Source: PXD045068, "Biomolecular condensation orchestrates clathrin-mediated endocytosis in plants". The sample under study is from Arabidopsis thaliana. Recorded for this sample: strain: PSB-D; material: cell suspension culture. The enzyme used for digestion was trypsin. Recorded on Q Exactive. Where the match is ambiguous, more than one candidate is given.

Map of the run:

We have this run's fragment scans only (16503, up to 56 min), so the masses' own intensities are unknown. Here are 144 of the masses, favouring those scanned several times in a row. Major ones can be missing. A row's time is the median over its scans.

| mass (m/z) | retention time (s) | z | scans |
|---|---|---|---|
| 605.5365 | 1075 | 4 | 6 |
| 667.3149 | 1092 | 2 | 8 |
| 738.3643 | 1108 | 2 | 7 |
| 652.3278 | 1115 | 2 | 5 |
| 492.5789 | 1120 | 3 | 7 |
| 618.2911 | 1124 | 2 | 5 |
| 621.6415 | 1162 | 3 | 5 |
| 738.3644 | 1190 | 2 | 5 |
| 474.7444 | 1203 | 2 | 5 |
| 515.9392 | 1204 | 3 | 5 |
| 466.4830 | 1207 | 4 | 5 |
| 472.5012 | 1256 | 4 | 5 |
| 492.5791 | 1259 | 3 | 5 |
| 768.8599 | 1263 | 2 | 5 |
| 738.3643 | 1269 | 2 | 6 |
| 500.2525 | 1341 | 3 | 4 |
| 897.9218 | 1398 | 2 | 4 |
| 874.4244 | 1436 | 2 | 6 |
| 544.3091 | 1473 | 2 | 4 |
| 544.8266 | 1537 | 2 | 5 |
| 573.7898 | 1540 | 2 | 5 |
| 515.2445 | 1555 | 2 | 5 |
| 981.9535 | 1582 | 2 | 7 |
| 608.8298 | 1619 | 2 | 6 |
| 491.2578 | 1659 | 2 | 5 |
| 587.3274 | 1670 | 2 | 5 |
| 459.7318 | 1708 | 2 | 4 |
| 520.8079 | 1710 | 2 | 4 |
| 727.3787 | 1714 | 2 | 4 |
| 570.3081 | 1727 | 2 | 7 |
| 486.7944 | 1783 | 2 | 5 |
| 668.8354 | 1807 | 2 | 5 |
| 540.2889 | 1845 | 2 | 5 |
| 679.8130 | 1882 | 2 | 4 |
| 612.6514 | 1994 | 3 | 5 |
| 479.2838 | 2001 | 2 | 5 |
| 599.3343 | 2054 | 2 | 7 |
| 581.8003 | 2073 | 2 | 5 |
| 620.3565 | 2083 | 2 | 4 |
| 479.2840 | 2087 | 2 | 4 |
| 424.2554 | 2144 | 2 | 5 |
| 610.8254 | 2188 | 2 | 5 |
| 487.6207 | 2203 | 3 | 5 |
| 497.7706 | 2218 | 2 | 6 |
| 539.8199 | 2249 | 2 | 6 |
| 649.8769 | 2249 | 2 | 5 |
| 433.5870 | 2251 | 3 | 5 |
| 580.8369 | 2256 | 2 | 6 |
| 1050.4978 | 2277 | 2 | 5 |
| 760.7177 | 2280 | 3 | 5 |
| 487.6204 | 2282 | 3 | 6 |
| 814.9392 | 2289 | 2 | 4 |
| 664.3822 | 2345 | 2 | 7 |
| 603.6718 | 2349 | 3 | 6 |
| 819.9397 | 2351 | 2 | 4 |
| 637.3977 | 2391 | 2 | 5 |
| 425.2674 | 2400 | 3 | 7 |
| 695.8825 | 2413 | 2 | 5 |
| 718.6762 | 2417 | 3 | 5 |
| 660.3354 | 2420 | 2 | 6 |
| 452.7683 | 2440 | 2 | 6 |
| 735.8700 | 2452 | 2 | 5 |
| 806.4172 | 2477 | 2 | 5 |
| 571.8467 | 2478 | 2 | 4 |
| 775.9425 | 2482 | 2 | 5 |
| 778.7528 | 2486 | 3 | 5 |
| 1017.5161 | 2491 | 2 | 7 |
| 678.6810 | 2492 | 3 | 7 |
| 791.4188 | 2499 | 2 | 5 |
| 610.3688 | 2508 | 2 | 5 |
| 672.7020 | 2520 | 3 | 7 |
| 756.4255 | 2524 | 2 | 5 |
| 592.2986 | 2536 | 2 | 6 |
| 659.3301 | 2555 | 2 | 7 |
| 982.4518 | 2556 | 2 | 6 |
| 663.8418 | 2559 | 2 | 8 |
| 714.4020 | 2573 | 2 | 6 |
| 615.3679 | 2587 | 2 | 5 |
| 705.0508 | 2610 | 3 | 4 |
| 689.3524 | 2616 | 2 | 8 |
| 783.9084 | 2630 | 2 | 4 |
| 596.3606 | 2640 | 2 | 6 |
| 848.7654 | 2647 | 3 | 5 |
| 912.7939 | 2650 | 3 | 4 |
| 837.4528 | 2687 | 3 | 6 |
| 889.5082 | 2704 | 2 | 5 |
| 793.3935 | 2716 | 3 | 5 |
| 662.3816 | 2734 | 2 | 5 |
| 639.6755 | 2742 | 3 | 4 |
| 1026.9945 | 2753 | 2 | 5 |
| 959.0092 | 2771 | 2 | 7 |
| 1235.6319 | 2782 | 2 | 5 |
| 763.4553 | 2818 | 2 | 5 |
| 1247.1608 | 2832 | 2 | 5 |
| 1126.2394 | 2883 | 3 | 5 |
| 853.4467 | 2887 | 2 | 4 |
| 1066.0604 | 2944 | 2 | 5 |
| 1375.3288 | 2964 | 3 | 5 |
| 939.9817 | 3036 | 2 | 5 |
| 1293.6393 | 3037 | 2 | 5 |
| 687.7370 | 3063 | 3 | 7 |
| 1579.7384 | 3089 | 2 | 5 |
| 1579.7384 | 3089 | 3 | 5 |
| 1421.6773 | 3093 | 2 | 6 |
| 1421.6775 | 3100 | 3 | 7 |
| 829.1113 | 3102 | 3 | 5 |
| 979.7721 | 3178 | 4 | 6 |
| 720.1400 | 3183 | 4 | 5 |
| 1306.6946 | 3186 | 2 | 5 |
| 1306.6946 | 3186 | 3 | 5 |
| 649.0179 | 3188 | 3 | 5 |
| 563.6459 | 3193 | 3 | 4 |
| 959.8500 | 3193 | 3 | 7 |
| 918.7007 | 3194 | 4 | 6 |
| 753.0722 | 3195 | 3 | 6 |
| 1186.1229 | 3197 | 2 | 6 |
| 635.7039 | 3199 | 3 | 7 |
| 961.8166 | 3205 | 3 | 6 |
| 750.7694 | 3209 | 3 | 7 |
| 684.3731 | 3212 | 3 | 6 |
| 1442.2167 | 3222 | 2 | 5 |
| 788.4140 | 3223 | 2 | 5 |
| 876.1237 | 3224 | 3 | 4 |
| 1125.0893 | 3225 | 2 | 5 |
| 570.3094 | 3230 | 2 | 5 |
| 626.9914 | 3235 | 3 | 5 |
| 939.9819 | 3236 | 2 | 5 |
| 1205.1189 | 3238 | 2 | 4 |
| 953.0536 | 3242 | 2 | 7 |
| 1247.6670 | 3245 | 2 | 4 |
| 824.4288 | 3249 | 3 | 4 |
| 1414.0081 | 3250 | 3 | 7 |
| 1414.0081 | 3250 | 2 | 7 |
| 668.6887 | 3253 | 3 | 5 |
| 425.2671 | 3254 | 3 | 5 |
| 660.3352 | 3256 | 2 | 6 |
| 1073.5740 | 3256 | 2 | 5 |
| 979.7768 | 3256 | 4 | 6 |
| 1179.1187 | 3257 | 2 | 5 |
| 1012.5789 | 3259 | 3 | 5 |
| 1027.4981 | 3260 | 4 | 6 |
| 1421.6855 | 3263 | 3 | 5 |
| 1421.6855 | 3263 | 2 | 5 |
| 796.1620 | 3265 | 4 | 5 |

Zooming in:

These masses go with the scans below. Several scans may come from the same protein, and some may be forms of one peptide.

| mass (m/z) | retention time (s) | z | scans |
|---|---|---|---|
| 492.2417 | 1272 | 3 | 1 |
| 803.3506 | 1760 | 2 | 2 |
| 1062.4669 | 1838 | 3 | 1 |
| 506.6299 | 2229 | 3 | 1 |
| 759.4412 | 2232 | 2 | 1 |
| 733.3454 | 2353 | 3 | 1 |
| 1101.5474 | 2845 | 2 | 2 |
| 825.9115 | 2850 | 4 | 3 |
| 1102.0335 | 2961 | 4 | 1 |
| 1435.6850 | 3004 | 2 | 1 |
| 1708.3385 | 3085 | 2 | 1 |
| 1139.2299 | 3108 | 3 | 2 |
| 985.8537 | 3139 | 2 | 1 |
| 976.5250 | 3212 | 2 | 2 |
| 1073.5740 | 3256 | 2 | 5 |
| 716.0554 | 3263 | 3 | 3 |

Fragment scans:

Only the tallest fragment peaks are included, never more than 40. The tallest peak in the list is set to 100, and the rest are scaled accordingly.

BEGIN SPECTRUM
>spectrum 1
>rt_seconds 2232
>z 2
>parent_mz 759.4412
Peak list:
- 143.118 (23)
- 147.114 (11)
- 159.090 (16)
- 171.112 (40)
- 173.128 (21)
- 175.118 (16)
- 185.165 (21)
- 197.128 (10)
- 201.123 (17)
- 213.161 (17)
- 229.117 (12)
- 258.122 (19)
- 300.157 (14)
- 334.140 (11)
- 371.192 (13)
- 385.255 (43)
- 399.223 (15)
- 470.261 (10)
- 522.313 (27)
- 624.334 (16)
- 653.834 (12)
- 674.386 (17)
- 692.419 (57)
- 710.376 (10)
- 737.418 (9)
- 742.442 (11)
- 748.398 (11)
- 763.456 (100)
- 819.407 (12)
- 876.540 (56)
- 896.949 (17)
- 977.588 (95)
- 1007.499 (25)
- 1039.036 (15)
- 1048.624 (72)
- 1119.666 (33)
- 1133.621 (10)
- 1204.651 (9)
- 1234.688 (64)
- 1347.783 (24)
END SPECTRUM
Top hit: AVLDAATIAGLHPLR
Chance of being right: 0.99
Fragment assignments:
- a2, 143.118
- b2, 171.112
- y1, 175.118
- int(VL-CO), 185.165
- int(LD-CO), 201.123
- int(VL), 213.161
- int(LD), 229.117
- int(LDA), 300.157
- int(LDAA), 371.192
- y3, 385.255
- b4, 399.223
- b5, 470.261
- y4, 522.313
- b7-H2O, 624.334
- y13^2, 674.386
- y6, 692.419
- b8-H2O, 737.418
- y7, 763.456
- y8, 876.540
- y9, 977.588
- y10, 1048.624
- y11, 1119.666
- b12, 1133.621
- y12, 1234.688
- y13, 1347.783

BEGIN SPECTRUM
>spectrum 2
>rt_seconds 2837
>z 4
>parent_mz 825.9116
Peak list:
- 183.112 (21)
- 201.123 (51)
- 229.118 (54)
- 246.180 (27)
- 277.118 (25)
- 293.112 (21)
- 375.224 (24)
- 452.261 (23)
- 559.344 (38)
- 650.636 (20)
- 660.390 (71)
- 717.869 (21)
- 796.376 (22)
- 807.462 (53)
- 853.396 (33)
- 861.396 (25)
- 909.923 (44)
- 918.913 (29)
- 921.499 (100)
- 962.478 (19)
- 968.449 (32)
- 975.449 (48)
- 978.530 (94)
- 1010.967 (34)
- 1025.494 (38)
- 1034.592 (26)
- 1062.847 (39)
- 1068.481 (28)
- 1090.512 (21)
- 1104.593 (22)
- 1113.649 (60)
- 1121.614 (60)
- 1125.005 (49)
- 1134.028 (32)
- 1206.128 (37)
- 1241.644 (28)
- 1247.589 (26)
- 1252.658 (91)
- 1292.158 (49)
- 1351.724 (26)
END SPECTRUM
Top hit: IDGDSTETANSLLHIHNMVMSLNFTAIEVK
Chance of being right: 0.99
Fragment assignments:
- a2, 201.123
- b2, 229.118
- y2, 246.180
- y3, 375.224
- y5, 559.344
- b18^3, 650.636
- y6, 660.390
- y7, 807.462
- b17^2, 909.923
- y8, 921.499
- b18^2, 975.449
- y9, 1034.592
- b20^2, 1090.512
- y10-NH3, 1104.593
- y10, 1121.614
- b21-H2O^2, 1125.005
- b21^2, 1134.028
- y21^2, 1206.128
- y22^2, 1241.644
- b23^2, 1247.589
- y11, 1252.658
- y23^2, 1292.158
- y12, 1351.724

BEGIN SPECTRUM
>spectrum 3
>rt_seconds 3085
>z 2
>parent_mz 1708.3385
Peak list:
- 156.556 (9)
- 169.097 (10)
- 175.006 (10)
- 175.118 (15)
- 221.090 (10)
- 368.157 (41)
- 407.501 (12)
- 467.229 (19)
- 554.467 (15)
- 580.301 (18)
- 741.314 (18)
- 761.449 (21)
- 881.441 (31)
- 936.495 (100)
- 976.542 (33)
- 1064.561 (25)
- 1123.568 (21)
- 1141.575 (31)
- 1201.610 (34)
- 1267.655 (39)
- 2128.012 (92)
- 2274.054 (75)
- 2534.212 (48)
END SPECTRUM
Top hit: GYFVLSDVFLFVDEGTVYYHQPSYLSEIK
Chance of being right: 0.90
Fragment assignments:
- b2, 221.090
- b3, 368.157
- b4, 467.229
- b5, 580.301
- b8, 881.441
- y8, 936.495
- y9, 1064.561
- b10-H2O, 1123.568
- b10, 1141.575
- y10, 1201.610
- y18, 2128.012

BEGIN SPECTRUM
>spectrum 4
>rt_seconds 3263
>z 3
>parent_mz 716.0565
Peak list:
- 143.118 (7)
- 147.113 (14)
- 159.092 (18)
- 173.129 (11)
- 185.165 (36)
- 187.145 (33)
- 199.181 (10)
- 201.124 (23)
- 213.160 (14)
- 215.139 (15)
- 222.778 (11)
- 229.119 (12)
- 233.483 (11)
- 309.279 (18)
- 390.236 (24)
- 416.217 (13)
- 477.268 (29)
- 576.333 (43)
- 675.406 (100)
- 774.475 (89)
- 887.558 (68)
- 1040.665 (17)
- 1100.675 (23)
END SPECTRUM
Top hit: TINSVESWEGGVLVVVSGSVK
Chance of being right: 0.90
Fragment assignments:
- y1, 147.113
- imm W, 159.092
- int(VL-CO), 185.165
- a2, 187.145
- int(VE-CO), 201.124
- int(VL), 213.160
- b2, 215.139
- int(VE), 229.119
- y4, 390.236
- b4, 416.217
- y5, 477.268
- y6, 576.333
- y7, 675.406
- y8, 774.475
- y9, 887.558
- y12, 1100.675

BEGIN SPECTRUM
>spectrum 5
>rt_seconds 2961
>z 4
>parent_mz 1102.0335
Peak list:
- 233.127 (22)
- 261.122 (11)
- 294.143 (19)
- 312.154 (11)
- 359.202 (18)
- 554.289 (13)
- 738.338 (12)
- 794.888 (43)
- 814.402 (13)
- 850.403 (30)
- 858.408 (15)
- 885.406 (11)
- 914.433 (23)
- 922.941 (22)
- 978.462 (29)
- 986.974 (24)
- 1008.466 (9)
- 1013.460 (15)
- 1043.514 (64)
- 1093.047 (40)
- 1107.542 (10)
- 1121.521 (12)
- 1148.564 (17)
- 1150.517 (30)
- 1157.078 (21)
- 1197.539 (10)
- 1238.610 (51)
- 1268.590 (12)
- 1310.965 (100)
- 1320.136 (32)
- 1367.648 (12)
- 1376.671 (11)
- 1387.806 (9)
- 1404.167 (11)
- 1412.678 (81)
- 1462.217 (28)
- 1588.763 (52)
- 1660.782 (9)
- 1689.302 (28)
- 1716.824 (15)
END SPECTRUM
Top hit: (ac)-ATPYPGATQVGSYFVGQYYQVLQQQPDLIHQFYSEPSR
Chance of being right: 0.99
Fragment assignments:
- int(PY-CO), 233.127
- int(PY), 261.122
- b3-H2O, 294.143
- b3, 312.154
- y3, 359.202
- int(PGATQV), 554.289
- y6, 738.338
- y13^2, 794.888
- y14-NH3^2, 850.403
- y7, 885.406
- y15-NH3^2, 914.433
- y15^2, 922.941
- y16-NH3^2, 978.462
- y16^2, 986.974
- y8, 1013.460
- y17^2, 1043.514
- y18^2, 1093.047
- y27^3, 1107.542
- y19-NH3^2, 1148.564
- y9, 1150.517
- y19^2, 1157.078
- y20^2, 1238.610
- y34^3, 1310.965
- y21^2, 1320.136
- y11, 1376.671
- y23-NH3^2, 1404.167
- y23^2, 1412.678
- y24^2, 1462.217
- y13, 1588.763
- y27^2, 1660.782
- y28^2, 1689.302
- y14, 1716.824

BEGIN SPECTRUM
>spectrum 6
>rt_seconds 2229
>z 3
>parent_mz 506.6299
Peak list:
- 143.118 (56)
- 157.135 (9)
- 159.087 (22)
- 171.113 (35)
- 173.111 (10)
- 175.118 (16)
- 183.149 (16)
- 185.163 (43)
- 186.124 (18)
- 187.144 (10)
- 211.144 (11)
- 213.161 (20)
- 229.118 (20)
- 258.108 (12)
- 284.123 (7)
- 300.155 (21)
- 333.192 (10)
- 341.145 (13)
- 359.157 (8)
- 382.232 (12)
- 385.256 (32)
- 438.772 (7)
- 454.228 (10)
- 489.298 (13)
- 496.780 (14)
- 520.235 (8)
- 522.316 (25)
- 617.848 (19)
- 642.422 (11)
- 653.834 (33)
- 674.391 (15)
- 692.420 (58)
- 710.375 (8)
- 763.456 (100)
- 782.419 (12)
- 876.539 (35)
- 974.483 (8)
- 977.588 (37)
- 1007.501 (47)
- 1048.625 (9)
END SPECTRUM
The same neutral mass as scan 1, at another charge and at about the same time. Recurring here: scan 1's y3, y4, y6, y7, y8, y9, y10 and y13^2.
Top hit: AVLDAATIAGLHPLR
Chance of being right: 0.99
Fragment assignments:
- a2, 143.118
- b2, 171.113
- y1, 175.118
- int(PL-CO), 183.149
- int(VL-CO), 185.163
- int(PL), 211.144
- int(VL), 213.161
- int(LD), 229.118
- int(DAA), 258.108
- int(LDA), 300.155
- int(DAAT), 359.157
- y7^2, 382.232
- y3, 385.256
- y8^2, 438.772
- y9^2, 489.298
- y4, 522.316
- y12^2, 617.848
- y13^2, 674.391
- y6, 692.420
- y7, 763.456
- y8, 876.539
- y9, 977.588
- y10, 1048.625

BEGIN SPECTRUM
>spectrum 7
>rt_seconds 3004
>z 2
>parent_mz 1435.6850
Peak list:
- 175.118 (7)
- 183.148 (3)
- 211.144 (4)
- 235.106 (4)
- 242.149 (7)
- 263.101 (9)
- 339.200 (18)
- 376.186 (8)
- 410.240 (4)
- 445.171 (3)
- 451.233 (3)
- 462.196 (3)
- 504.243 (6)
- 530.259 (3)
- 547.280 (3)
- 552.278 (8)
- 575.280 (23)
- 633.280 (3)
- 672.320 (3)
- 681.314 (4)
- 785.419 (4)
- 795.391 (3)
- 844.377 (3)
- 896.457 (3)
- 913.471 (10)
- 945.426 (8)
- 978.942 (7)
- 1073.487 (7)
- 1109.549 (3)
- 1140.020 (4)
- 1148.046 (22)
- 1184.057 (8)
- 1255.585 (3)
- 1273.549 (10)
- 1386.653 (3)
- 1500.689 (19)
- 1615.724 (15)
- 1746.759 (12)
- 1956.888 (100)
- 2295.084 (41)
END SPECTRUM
Top hit: DFLQAPLQPLMDNLEAQTYETFER at M+1
Chance of being right: 0.99
Fragment assignments:
- y1, 175.118
- int(PL-CO), 183.148
- int(PL), 211.144
- a2, 235.106
- int(LQ), 242.149
- b2, 263.101
- int(PLQ), 339.200
- b3, 376.186
- int(LQAP), 410.240
- y3, 451.233
- b4, 504.243
- y4, 552.278
- b5, 575.280
- y5, 681.314
- b7, 785.419
- y6, 844.377
- b8-NH3, 896.457
- b8, 913.471
- y7, 945.426
- y16^2, 978.942
- y8, 1073.487
- y19^2, 1148.046
- y10, 1273.549
- y11, 1386.653
- y12, 1500.689
- y13, 1615.724
- y14, 1746.759
- y16, 1956.888
- y19, 2295.084

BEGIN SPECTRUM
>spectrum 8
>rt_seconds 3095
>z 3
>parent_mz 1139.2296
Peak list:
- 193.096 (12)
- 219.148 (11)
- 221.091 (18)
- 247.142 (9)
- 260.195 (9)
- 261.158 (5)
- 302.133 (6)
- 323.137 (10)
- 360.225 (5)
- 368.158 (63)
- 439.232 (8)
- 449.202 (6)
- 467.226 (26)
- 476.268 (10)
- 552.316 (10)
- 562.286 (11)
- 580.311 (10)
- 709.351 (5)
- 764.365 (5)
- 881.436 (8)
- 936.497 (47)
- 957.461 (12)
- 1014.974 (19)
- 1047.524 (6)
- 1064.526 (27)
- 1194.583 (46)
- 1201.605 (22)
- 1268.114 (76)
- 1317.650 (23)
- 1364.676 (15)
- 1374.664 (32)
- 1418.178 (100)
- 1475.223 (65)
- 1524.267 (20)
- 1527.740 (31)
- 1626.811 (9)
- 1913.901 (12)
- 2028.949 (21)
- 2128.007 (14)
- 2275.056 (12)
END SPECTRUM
Same neutral mass as scan 3, in a different charge state and at about the same time. The peaks in common include that scan's b2, b3, b4, b5, b8, y8, y10 and y18.
Top hit: GYFVLSDVFLFVDEGTVYYHQPSYLSEIK
Chance of being right: 0.99
Fragment assignments:
- a2, 193.096
- int(FV-CO), 219.148
- b2, 221.091
- int(FV), 247.142
- y2, 260.195
- int(FL), 261.158
- int(SDV), 302.133
- int(FVL), 360.225
- b3, 368.158
- a4, 439.232
- int(SDVF), 449.202
- b4, 467.226
- y4, 476.268
- a5, 552.316
- b5, 580.311
- y12^2, 764.365
- b8, 881.436
- y8, 936.497
- y16^2, 957.461
- y17^2, 1014.974
- y9-NH3, 1047.524
- y20^2, 1194.583
- y10, 1201.605
- y21^2, 1268.114
- y22^2, 1317.650
- y11, 1364.676
- y25^2, 1475.223
- y12, 1527.740
- y13, 1626.811
- y16, 1913.901
- y17, 2028.949
- y18, 2128.007

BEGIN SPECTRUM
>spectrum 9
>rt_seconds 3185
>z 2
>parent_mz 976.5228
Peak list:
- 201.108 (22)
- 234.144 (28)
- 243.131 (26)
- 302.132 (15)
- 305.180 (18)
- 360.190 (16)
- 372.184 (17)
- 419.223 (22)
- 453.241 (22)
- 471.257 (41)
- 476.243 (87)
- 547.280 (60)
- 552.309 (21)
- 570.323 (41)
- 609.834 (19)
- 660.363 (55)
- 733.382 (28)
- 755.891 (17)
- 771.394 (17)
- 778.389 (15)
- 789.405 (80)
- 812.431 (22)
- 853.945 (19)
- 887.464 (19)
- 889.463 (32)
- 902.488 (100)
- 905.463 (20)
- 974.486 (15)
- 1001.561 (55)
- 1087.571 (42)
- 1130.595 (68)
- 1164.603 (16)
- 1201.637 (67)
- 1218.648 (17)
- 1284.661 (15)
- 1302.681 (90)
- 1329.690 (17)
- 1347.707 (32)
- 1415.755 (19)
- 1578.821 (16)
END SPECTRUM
Top hit: none found

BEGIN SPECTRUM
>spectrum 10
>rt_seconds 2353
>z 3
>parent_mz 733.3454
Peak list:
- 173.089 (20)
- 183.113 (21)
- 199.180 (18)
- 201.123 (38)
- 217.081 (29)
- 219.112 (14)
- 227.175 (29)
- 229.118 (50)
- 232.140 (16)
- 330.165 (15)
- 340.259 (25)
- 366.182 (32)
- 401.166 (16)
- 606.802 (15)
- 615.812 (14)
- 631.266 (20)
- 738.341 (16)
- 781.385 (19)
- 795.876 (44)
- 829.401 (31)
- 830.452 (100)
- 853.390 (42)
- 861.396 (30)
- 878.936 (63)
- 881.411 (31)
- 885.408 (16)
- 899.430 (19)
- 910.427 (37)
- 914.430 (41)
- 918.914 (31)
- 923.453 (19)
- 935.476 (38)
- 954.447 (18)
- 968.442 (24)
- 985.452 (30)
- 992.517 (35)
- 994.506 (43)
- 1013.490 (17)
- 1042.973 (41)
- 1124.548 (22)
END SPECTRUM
Top hit: IDGDSTETANSLLHIHNMVM
Chance of being right: 0.90
Fragment assignments:
- a2, 201.123
- b2, 229.118
- b4, 401.166
- y5, 631.266
- y7, 881.411
- y16^2, 899.430
- y18^2, 985.452
- y8, 994.506
- y19^2, 1042.973

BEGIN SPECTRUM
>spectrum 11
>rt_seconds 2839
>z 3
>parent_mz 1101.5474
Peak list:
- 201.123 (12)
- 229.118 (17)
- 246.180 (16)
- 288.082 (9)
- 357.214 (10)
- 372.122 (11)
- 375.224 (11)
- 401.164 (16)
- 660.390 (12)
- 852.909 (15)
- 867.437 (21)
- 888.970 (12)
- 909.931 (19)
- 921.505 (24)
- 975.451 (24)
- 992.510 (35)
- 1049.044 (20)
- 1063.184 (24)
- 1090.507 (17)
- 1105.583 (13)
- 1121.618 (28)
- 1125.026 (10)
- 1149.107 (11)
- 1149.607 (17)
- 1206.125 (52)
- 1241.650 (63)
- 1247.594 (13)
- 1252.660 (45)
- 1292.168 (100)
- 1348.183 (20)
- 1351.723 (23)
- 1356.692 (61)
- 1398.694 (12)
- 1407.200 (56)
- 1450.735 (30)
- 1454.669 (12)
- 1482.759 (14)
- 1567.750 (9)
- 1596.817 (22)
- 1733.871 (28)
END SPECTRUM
Top hit: IDGDSTETANSLLHIHNMVMSLNFTAIEVK at M+2
Chance of being right: 0.99
Fragment assignments:
- a2, 201.123
- b2, 229.118
- y2, 246.180
- int(DGD), 288.082
- y3-H2O, 357.214
- y3, 375.224
- b4, 401.164
- y6, 660.390
- b16^2, 852.909
- y15^2, 867.437
- b17^2, 909.931
- y8, 921.505
- b18^2, 975.451
- y17^2, 992.510
- y18^2, 1049.044
- y29^3, 1063.184
- b20^2, 1090.507
- y19^2, 1105.583
- y10, 1121.618
- b21-H2O^2, 1125.026
- y20^2, 1149.107
- y20^2 isotope, 1149.607
- y21^2, 1206.125
- y22^2, 1241.650
- b23^2, 1247.594
- y11, 1252.660
- y23^2, 1292.168
- y24-NH3^2, 1348.183
- y12, 1351.723
- y24^2, 1356.692
- y25-NH3^2, 1398.694
- y25^2, 1407.200
- y26^2, 1450.735
- b14, 1454.669
- y13, 1482.759
- b15, 1567.750
- y14, 1596.817
- y15, 1733.871

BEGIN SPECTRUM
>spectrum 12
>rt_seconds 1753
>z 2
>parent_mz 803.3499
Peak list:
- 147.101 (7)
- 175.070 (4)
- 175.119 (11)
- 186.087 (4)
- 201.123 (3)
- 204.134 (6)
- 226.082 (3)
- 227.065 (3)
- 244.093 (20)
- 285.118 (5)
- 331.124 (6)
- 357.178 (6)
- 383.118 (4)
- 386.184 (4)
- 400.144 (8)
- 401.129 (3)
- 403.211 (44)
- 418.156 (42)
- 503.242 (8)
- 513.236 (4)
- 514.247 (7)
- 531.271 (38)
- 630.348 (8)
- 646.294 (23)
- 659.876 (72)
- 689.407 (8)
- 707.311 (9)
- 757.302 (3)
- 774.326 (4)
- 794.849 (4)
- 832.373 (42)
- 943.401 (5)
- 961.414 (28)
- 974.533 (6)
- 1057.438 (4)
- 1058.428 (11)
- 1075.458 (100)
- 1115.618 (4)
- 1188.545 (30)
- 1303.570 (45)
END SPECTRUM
Top hit: SSQDINEWDQPMR
Chance of being right: 0.99
Fragment assignments:
- b2, 175.070
- y1, 175.119
- int(QD), 244.093
- b3-H2O, 285.118
- int(SQD), 331.124
- int(QDI), 357.178
- y3-NH3, 386.184
- b4-H2O, 400.144
- b4-NH3, 401.129
- y3, 403.211
- b4, 418.156
- y4-NH3, 514.247
- y4, 531.271
- y5, 646.294
- y11-H2O^2, 707.311
- b7-NH3, 757.302
- b7, 774.326
- y6, 832.373
- y7-H2O, 943.401
- y7, 961.414
- y8-NH3, 1058.428
- y8, 1075.458
- y9, 1188.545
- y10, 1303.570

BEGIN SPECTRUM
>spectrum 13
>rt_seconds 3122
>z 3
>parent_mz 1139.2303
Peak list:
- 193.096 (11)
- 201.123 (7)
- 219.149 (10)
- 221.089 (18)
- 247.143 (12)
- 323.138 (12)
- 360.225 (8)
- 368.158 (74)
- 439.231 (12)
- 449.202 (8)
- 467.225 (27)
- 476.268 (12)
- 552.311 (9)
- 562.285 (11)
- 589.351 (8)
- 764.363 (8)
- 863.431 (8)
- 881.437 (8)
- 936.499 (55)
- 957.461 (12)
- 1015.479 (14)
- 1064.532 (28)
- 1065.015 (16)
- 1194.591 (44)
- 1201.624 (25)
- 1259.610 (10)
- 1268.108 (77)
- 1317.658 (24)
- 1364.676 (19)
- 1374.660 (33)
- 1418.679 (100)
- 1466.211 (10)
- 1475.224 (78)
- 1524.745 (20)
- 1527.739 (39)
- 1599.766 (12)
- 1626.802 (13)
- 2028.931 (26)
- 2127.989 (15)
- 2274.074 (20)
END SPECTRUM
Same precursor as scan 8 and at about the same time. The peaks in common include scan 8's y13, y16^2, y17, y18, y20^2, y21^2, y22^2 and y25^2.
Top hit: GYFVLSDVFLFVDEGTVYYHQPSYLSEIK
Chance of being right: 0.99
Fragment assignments:
- a2, 193.096
- int(LS), 201.123
- int(FV-CO), 219.149
- b2, 221.089
- int(FV), 247.143
- int(FVL), 360.225
- b3, 368.158
- a4, 439.231
- int(SDVF), 449.202
- b4, 467.225
- y4, 476.268
- y5, 589.351
- y12^2, 764.363
- b8-H2O, 863.431
- b8, 881.437
- y8, 936.499
- y16^2, 957.461
- y20^2, 1194.591
- y10, 1201.624
- y21-NH3^2, 1259.610
- y21^2, 1268.108
- y22^2, 1317.658
- y11, 1364.676
- y24^2, 1418.679
- y25-H2O^2, 1466.211
- y25^2, 1475.224
- y26^2, 1524.745
- y12, 1527.739
- y13, 1626.802
- y17, 2028.931
- y18, 2127.989

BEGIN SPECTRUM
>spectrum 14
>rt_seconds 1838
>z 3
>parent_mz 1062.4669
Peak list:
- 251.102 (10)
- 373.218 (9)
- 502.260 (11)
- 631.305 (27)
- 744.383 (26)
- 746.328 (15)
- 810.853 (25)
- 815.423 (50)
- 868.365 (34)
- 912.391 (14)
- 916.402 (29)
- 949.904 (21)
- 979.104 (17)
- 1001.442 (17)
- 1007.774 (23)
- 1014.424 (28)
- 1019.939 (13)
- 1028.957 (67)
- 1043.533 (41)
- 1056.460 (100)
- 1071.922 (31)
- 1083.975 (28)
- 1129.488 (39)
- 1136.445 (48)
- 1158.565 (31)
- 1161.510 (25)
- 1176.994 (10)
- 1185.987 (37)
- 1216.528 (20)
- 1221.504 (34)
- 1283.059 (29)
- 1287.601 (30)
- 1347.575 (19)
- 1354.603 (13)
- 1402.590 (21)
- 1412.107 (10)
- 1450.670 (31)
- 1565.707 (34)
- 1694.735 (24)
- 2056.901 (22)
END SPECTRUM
Top hit: YSLQEDQHQPQHEDYEDEVAIEETPR
Chance of being right: 0.99
Fragment assignments:
- b2, 251.102
- y3, 373.218
- y4, 502.260
- y5, 631.305
- y6, 744.383
- b12^2, 746.328
- b13^2, 810.853
- y7, 815.423
- b14^2, 868.365
- y15^2, 916.402
- b15^2, 949.904
- y24^3, 979.104
- b8, 1001.442
- b16^2, 1014.424
- y17-H2O^2, 1019.939
- y17^2, 1028.957
- y9, 1043.533
- precursor-H2O^3, 1056.460
- b17^2, 1071.922
- y18-H2O^2, 1083.975
- b9, 1129.488
- b18^2, 1136.445
- y10, 1158.565
- y19^2, 1161.510
- b19-H2O^2, 1176.994
- b19^2, 1185.987
- y20-H2O^2, 1216.528
- b20^2, 1221.504
- y21^2, 1283.059
- y11, 1287.601
- y22^2, 1347.575
- b11, 1354.603
- y23-H2O^2, 1402.590
- y12, 1450.670
- y13, 1565.707
- y14, 1694.735
- y17, 2056.901

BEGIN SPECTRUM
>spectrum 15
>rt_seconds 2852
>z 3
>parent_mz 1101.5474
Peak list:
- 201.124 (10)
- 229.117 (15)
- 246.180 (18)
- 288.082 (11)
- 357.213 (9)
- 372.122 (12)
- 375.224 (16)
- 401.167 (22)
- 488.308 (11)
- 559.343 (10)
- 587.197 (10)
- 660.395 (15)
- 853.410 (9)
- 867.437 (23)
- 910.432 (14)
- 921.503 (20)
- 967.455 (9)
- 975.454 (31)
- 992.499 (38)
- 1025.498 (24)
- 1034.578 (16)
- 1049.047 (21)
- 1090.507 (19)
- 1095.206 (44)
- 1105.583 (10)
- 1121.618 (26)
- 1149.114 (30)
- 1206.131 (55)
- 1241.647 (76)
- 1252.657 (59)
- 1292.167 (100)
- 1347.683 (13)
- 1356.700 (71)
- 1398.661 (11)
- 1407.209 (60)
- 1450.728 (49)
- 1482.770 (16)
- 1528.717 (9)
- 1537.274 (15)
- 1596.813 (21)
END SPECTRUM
Top hit: IDGDSTETANSLLHIHNMVMSLNFTAIEVK at M+2
Chance of being right: 0.99
Fragment assignments:
- a2, 201.124
- b2, 229.117
- y2, 246.180
- int(DGD), 288.082
- y3-H2O, 357.213
- y3, 375.224
- b4, 401.167
- y4, 488.308
- y5, 559.343
- y6, 660.395
- y15^2, 867.437
- y8, 921.503
- b18^2, 975.454
- y17^2, 992.499
- y9, 1034.578
- y18^2, 1049.047
- b20^2, 1090.507
- precursor-NH3^3, 1095.206
- y19^2, 1105.583
- y10, 1121.618
- y20^2, 1149.114
- y21^2, 1206.131
- y22^2, 1241.647
- y11, 1252.657
- y23^2, 1292.167
- y24-H2O^2, 1347.683
- y24^2, 1356.700
- b26-NH3^2, 1398.661
- y25^2, 1407.209
- y26^2, 1450.728
- y13, 1482.770
- y14, 1596.813

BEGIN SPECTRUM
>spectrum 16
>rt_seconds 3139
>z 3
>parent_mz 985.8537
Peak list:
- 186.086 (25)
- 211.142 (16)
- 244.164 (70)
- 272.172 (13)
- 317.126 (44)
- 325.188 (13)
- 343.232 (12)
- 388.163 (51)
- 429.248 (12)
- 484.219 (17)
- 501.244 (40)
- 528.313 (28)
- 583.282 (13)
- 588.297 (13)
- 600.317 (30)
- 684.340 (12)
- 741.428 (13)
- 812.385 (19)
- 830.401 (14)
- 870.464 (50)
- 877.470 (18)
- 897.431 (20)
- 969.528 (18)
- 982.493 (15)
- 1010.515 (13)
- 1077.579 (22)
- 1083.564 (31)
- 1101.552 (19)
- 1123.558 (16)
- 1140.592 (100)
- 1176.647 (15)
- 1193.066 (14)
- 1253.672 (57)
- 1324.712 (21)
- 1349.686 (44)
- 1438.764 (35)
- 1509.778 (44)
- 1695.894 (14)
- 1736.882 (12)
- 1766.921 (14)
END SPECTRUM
Top hit: HPNIVQFLGAVTQSNPMMIVTEYLPR
Chance of being right: 0.60
Fragment assignments:
- y2, 272.172
- y7, 877.470
- b10, 1077.579
- b11, 1176.647
- y11, 1349.686

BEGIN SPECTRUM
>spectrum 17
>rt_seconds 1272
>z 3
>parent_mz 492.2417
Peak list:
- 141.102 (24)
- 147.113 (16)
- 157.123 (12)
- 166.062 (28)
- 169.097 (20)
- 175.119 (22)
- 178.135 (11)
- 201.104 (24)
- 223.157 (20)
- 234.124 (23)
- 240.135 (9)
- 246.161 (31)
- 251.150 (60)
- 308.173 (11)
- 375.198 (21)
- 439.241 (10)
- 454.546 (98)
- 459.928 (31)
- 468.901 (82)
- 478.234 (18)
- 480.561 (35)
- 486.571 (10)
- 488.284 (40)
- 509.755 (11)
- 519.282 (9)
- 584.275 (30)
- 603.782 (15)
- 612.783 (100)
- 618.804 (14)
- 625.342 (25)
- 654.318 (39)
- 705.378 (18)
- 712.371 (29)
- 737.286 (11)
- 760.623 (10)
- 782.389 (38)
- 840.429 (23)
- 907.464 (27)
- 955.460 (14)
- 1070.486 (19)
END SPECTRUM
Top hit: LHGPDDGASHIEAR
Chance of being right: 0.90
Fragment assignments:
- y1, 175.119
- a2, 223.157
- b2, 251.150
- b3, 308.173
- y3, 375.198
- y13^3, 454.546
- y9^2, 478.234
- precursor-NH3^3, 486.571
- y4, 488.284
- y11^2, 584.275
- y12-H2O^2, 603.782
- y12^2, 612.783
- y5, 625.342
- y6, 712.371
- y8, 840.429
- y9, 955.460
- y10, 1070.486

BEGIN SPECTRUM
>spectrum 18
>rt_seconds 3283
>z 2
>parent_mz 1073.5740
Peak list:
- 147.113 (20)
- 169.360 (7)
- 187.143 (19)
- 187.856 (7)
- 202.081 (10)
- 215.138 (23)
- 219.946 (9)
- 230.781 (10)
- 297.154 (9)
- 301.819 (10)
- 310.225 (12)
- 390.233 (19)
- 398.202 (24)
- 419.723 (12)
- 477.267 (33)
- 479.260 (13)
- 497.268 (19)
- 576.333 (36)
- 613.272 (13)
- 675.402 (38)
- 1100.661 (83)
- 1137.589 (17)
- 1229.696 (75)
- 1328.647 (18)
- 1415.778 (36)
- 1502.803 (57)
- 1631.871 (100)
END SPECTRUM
The same neutral mass as scan 4, in a different charge state and at about the same time. The peaks in common include scan 4's b2, y1, y4, y5, y6, y7 and y12.
Top hit: TINSVESWEGGVLVVVSGSVK
Chance of being right: 0.99
Fragment assignments:
- y1, 147.113
- a2, 187.143
- int(NS), 202.081
- b2, 215.138
- y4, 390.233
- b4-H2O, 398.202
- y5, 477.267
- b5-H2O, 497.268
- y6, 576.333
- y7, 675.402
- y12, 1100.661
- y13, 1229.696
- y14, 1415.778
- y15, 1502.803
- y16, 1631.871

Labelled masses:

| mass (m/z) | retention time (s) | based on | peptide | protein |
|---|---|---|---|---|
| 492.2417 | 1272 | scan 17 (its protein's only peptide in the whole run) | LHGPDDGASHIEAR | XI-I (rests on one peptide) |
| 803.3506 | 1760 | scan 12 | SSQDINEWDQPMR | hypothetical protein (A0A7G2FK04) |
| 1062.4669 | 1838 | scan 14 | YSLQEDQHQPQHEDYEDEVAIEETPR | hypothetical protein (A0A7G2FK04) |
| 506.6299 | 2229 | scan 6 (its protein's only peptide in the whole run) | AVLDAATIAGLHPLR | HSP70-14 (rests on one peptide) |
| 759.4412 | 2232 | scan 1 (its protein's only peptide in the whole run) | AVLDAATIAGLHPLR | HSP70-14 (rests on one peptide) |
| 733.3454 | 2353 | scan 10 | IDGDSTETANSLLHIHNMVM | hypothetical protein (A0A7G2FK04) |
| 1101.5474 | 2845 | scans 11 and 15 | IDGDSTETANSLLHIHNMVMSLNFTAIEVK at M+2 | hypothetical protein (A0A7G2FK04) |
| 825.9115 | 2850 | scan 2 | IDGDSTETANSLLHIHNMVMSLNFTAIEVK | hypothetical protein (A0A7G2FK04) |
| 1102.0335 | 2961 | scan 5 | (ac)-ATPYPGATQVGSYFVGQYYQVLQQQPDLIHQFYSEPSR | hypothetical protein (A0A7G2FK04) |
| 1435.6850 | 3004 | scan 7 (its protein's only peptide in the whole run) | DFLQAPLQPLMDNLEAQTYETFER at M+1 | PMRT15 (rests on one peptide) |
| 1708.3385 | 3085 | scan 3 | GYFVLSDVFLFVDEGTVYYHQPSYLSEIK | hypothetical protein (A0A7G2FK04) |
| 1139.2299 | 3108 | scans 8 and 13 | GYFVLSDVFLFVDEGTVYYHQPSYLSEIK | hypothetical protein (A0A7G2FK04) |
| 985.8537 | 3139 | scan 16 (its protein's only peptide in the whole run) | HPNIVQFLGAVTQSNPMMIVTEYLPR (uncertain) | BHP, if the peptide is right (rests on one peptide) |
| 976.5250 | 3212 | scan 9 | unknown | - |
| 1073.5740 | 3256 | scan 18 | TINSVESWEGGVLVVVSGSVK | hypothetical protein (A0A7G2FK04) |
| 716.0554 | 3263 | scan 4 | TINSVESWEGGVLVVVSGSVK | hypothetical protein (A0A7G2FK04) |

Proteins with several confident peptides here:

- Scans 2, 3, 4, 5, 8, 10, 11, 12, 13, 14, 15 and 18: 7 peptides of hypothetical protein (AT9943_LOCUS21226, A0A7G2FK04). These scans cover residues 2-39, 43-93, 115-143, 185-210 and 263-275 of its 437 residues.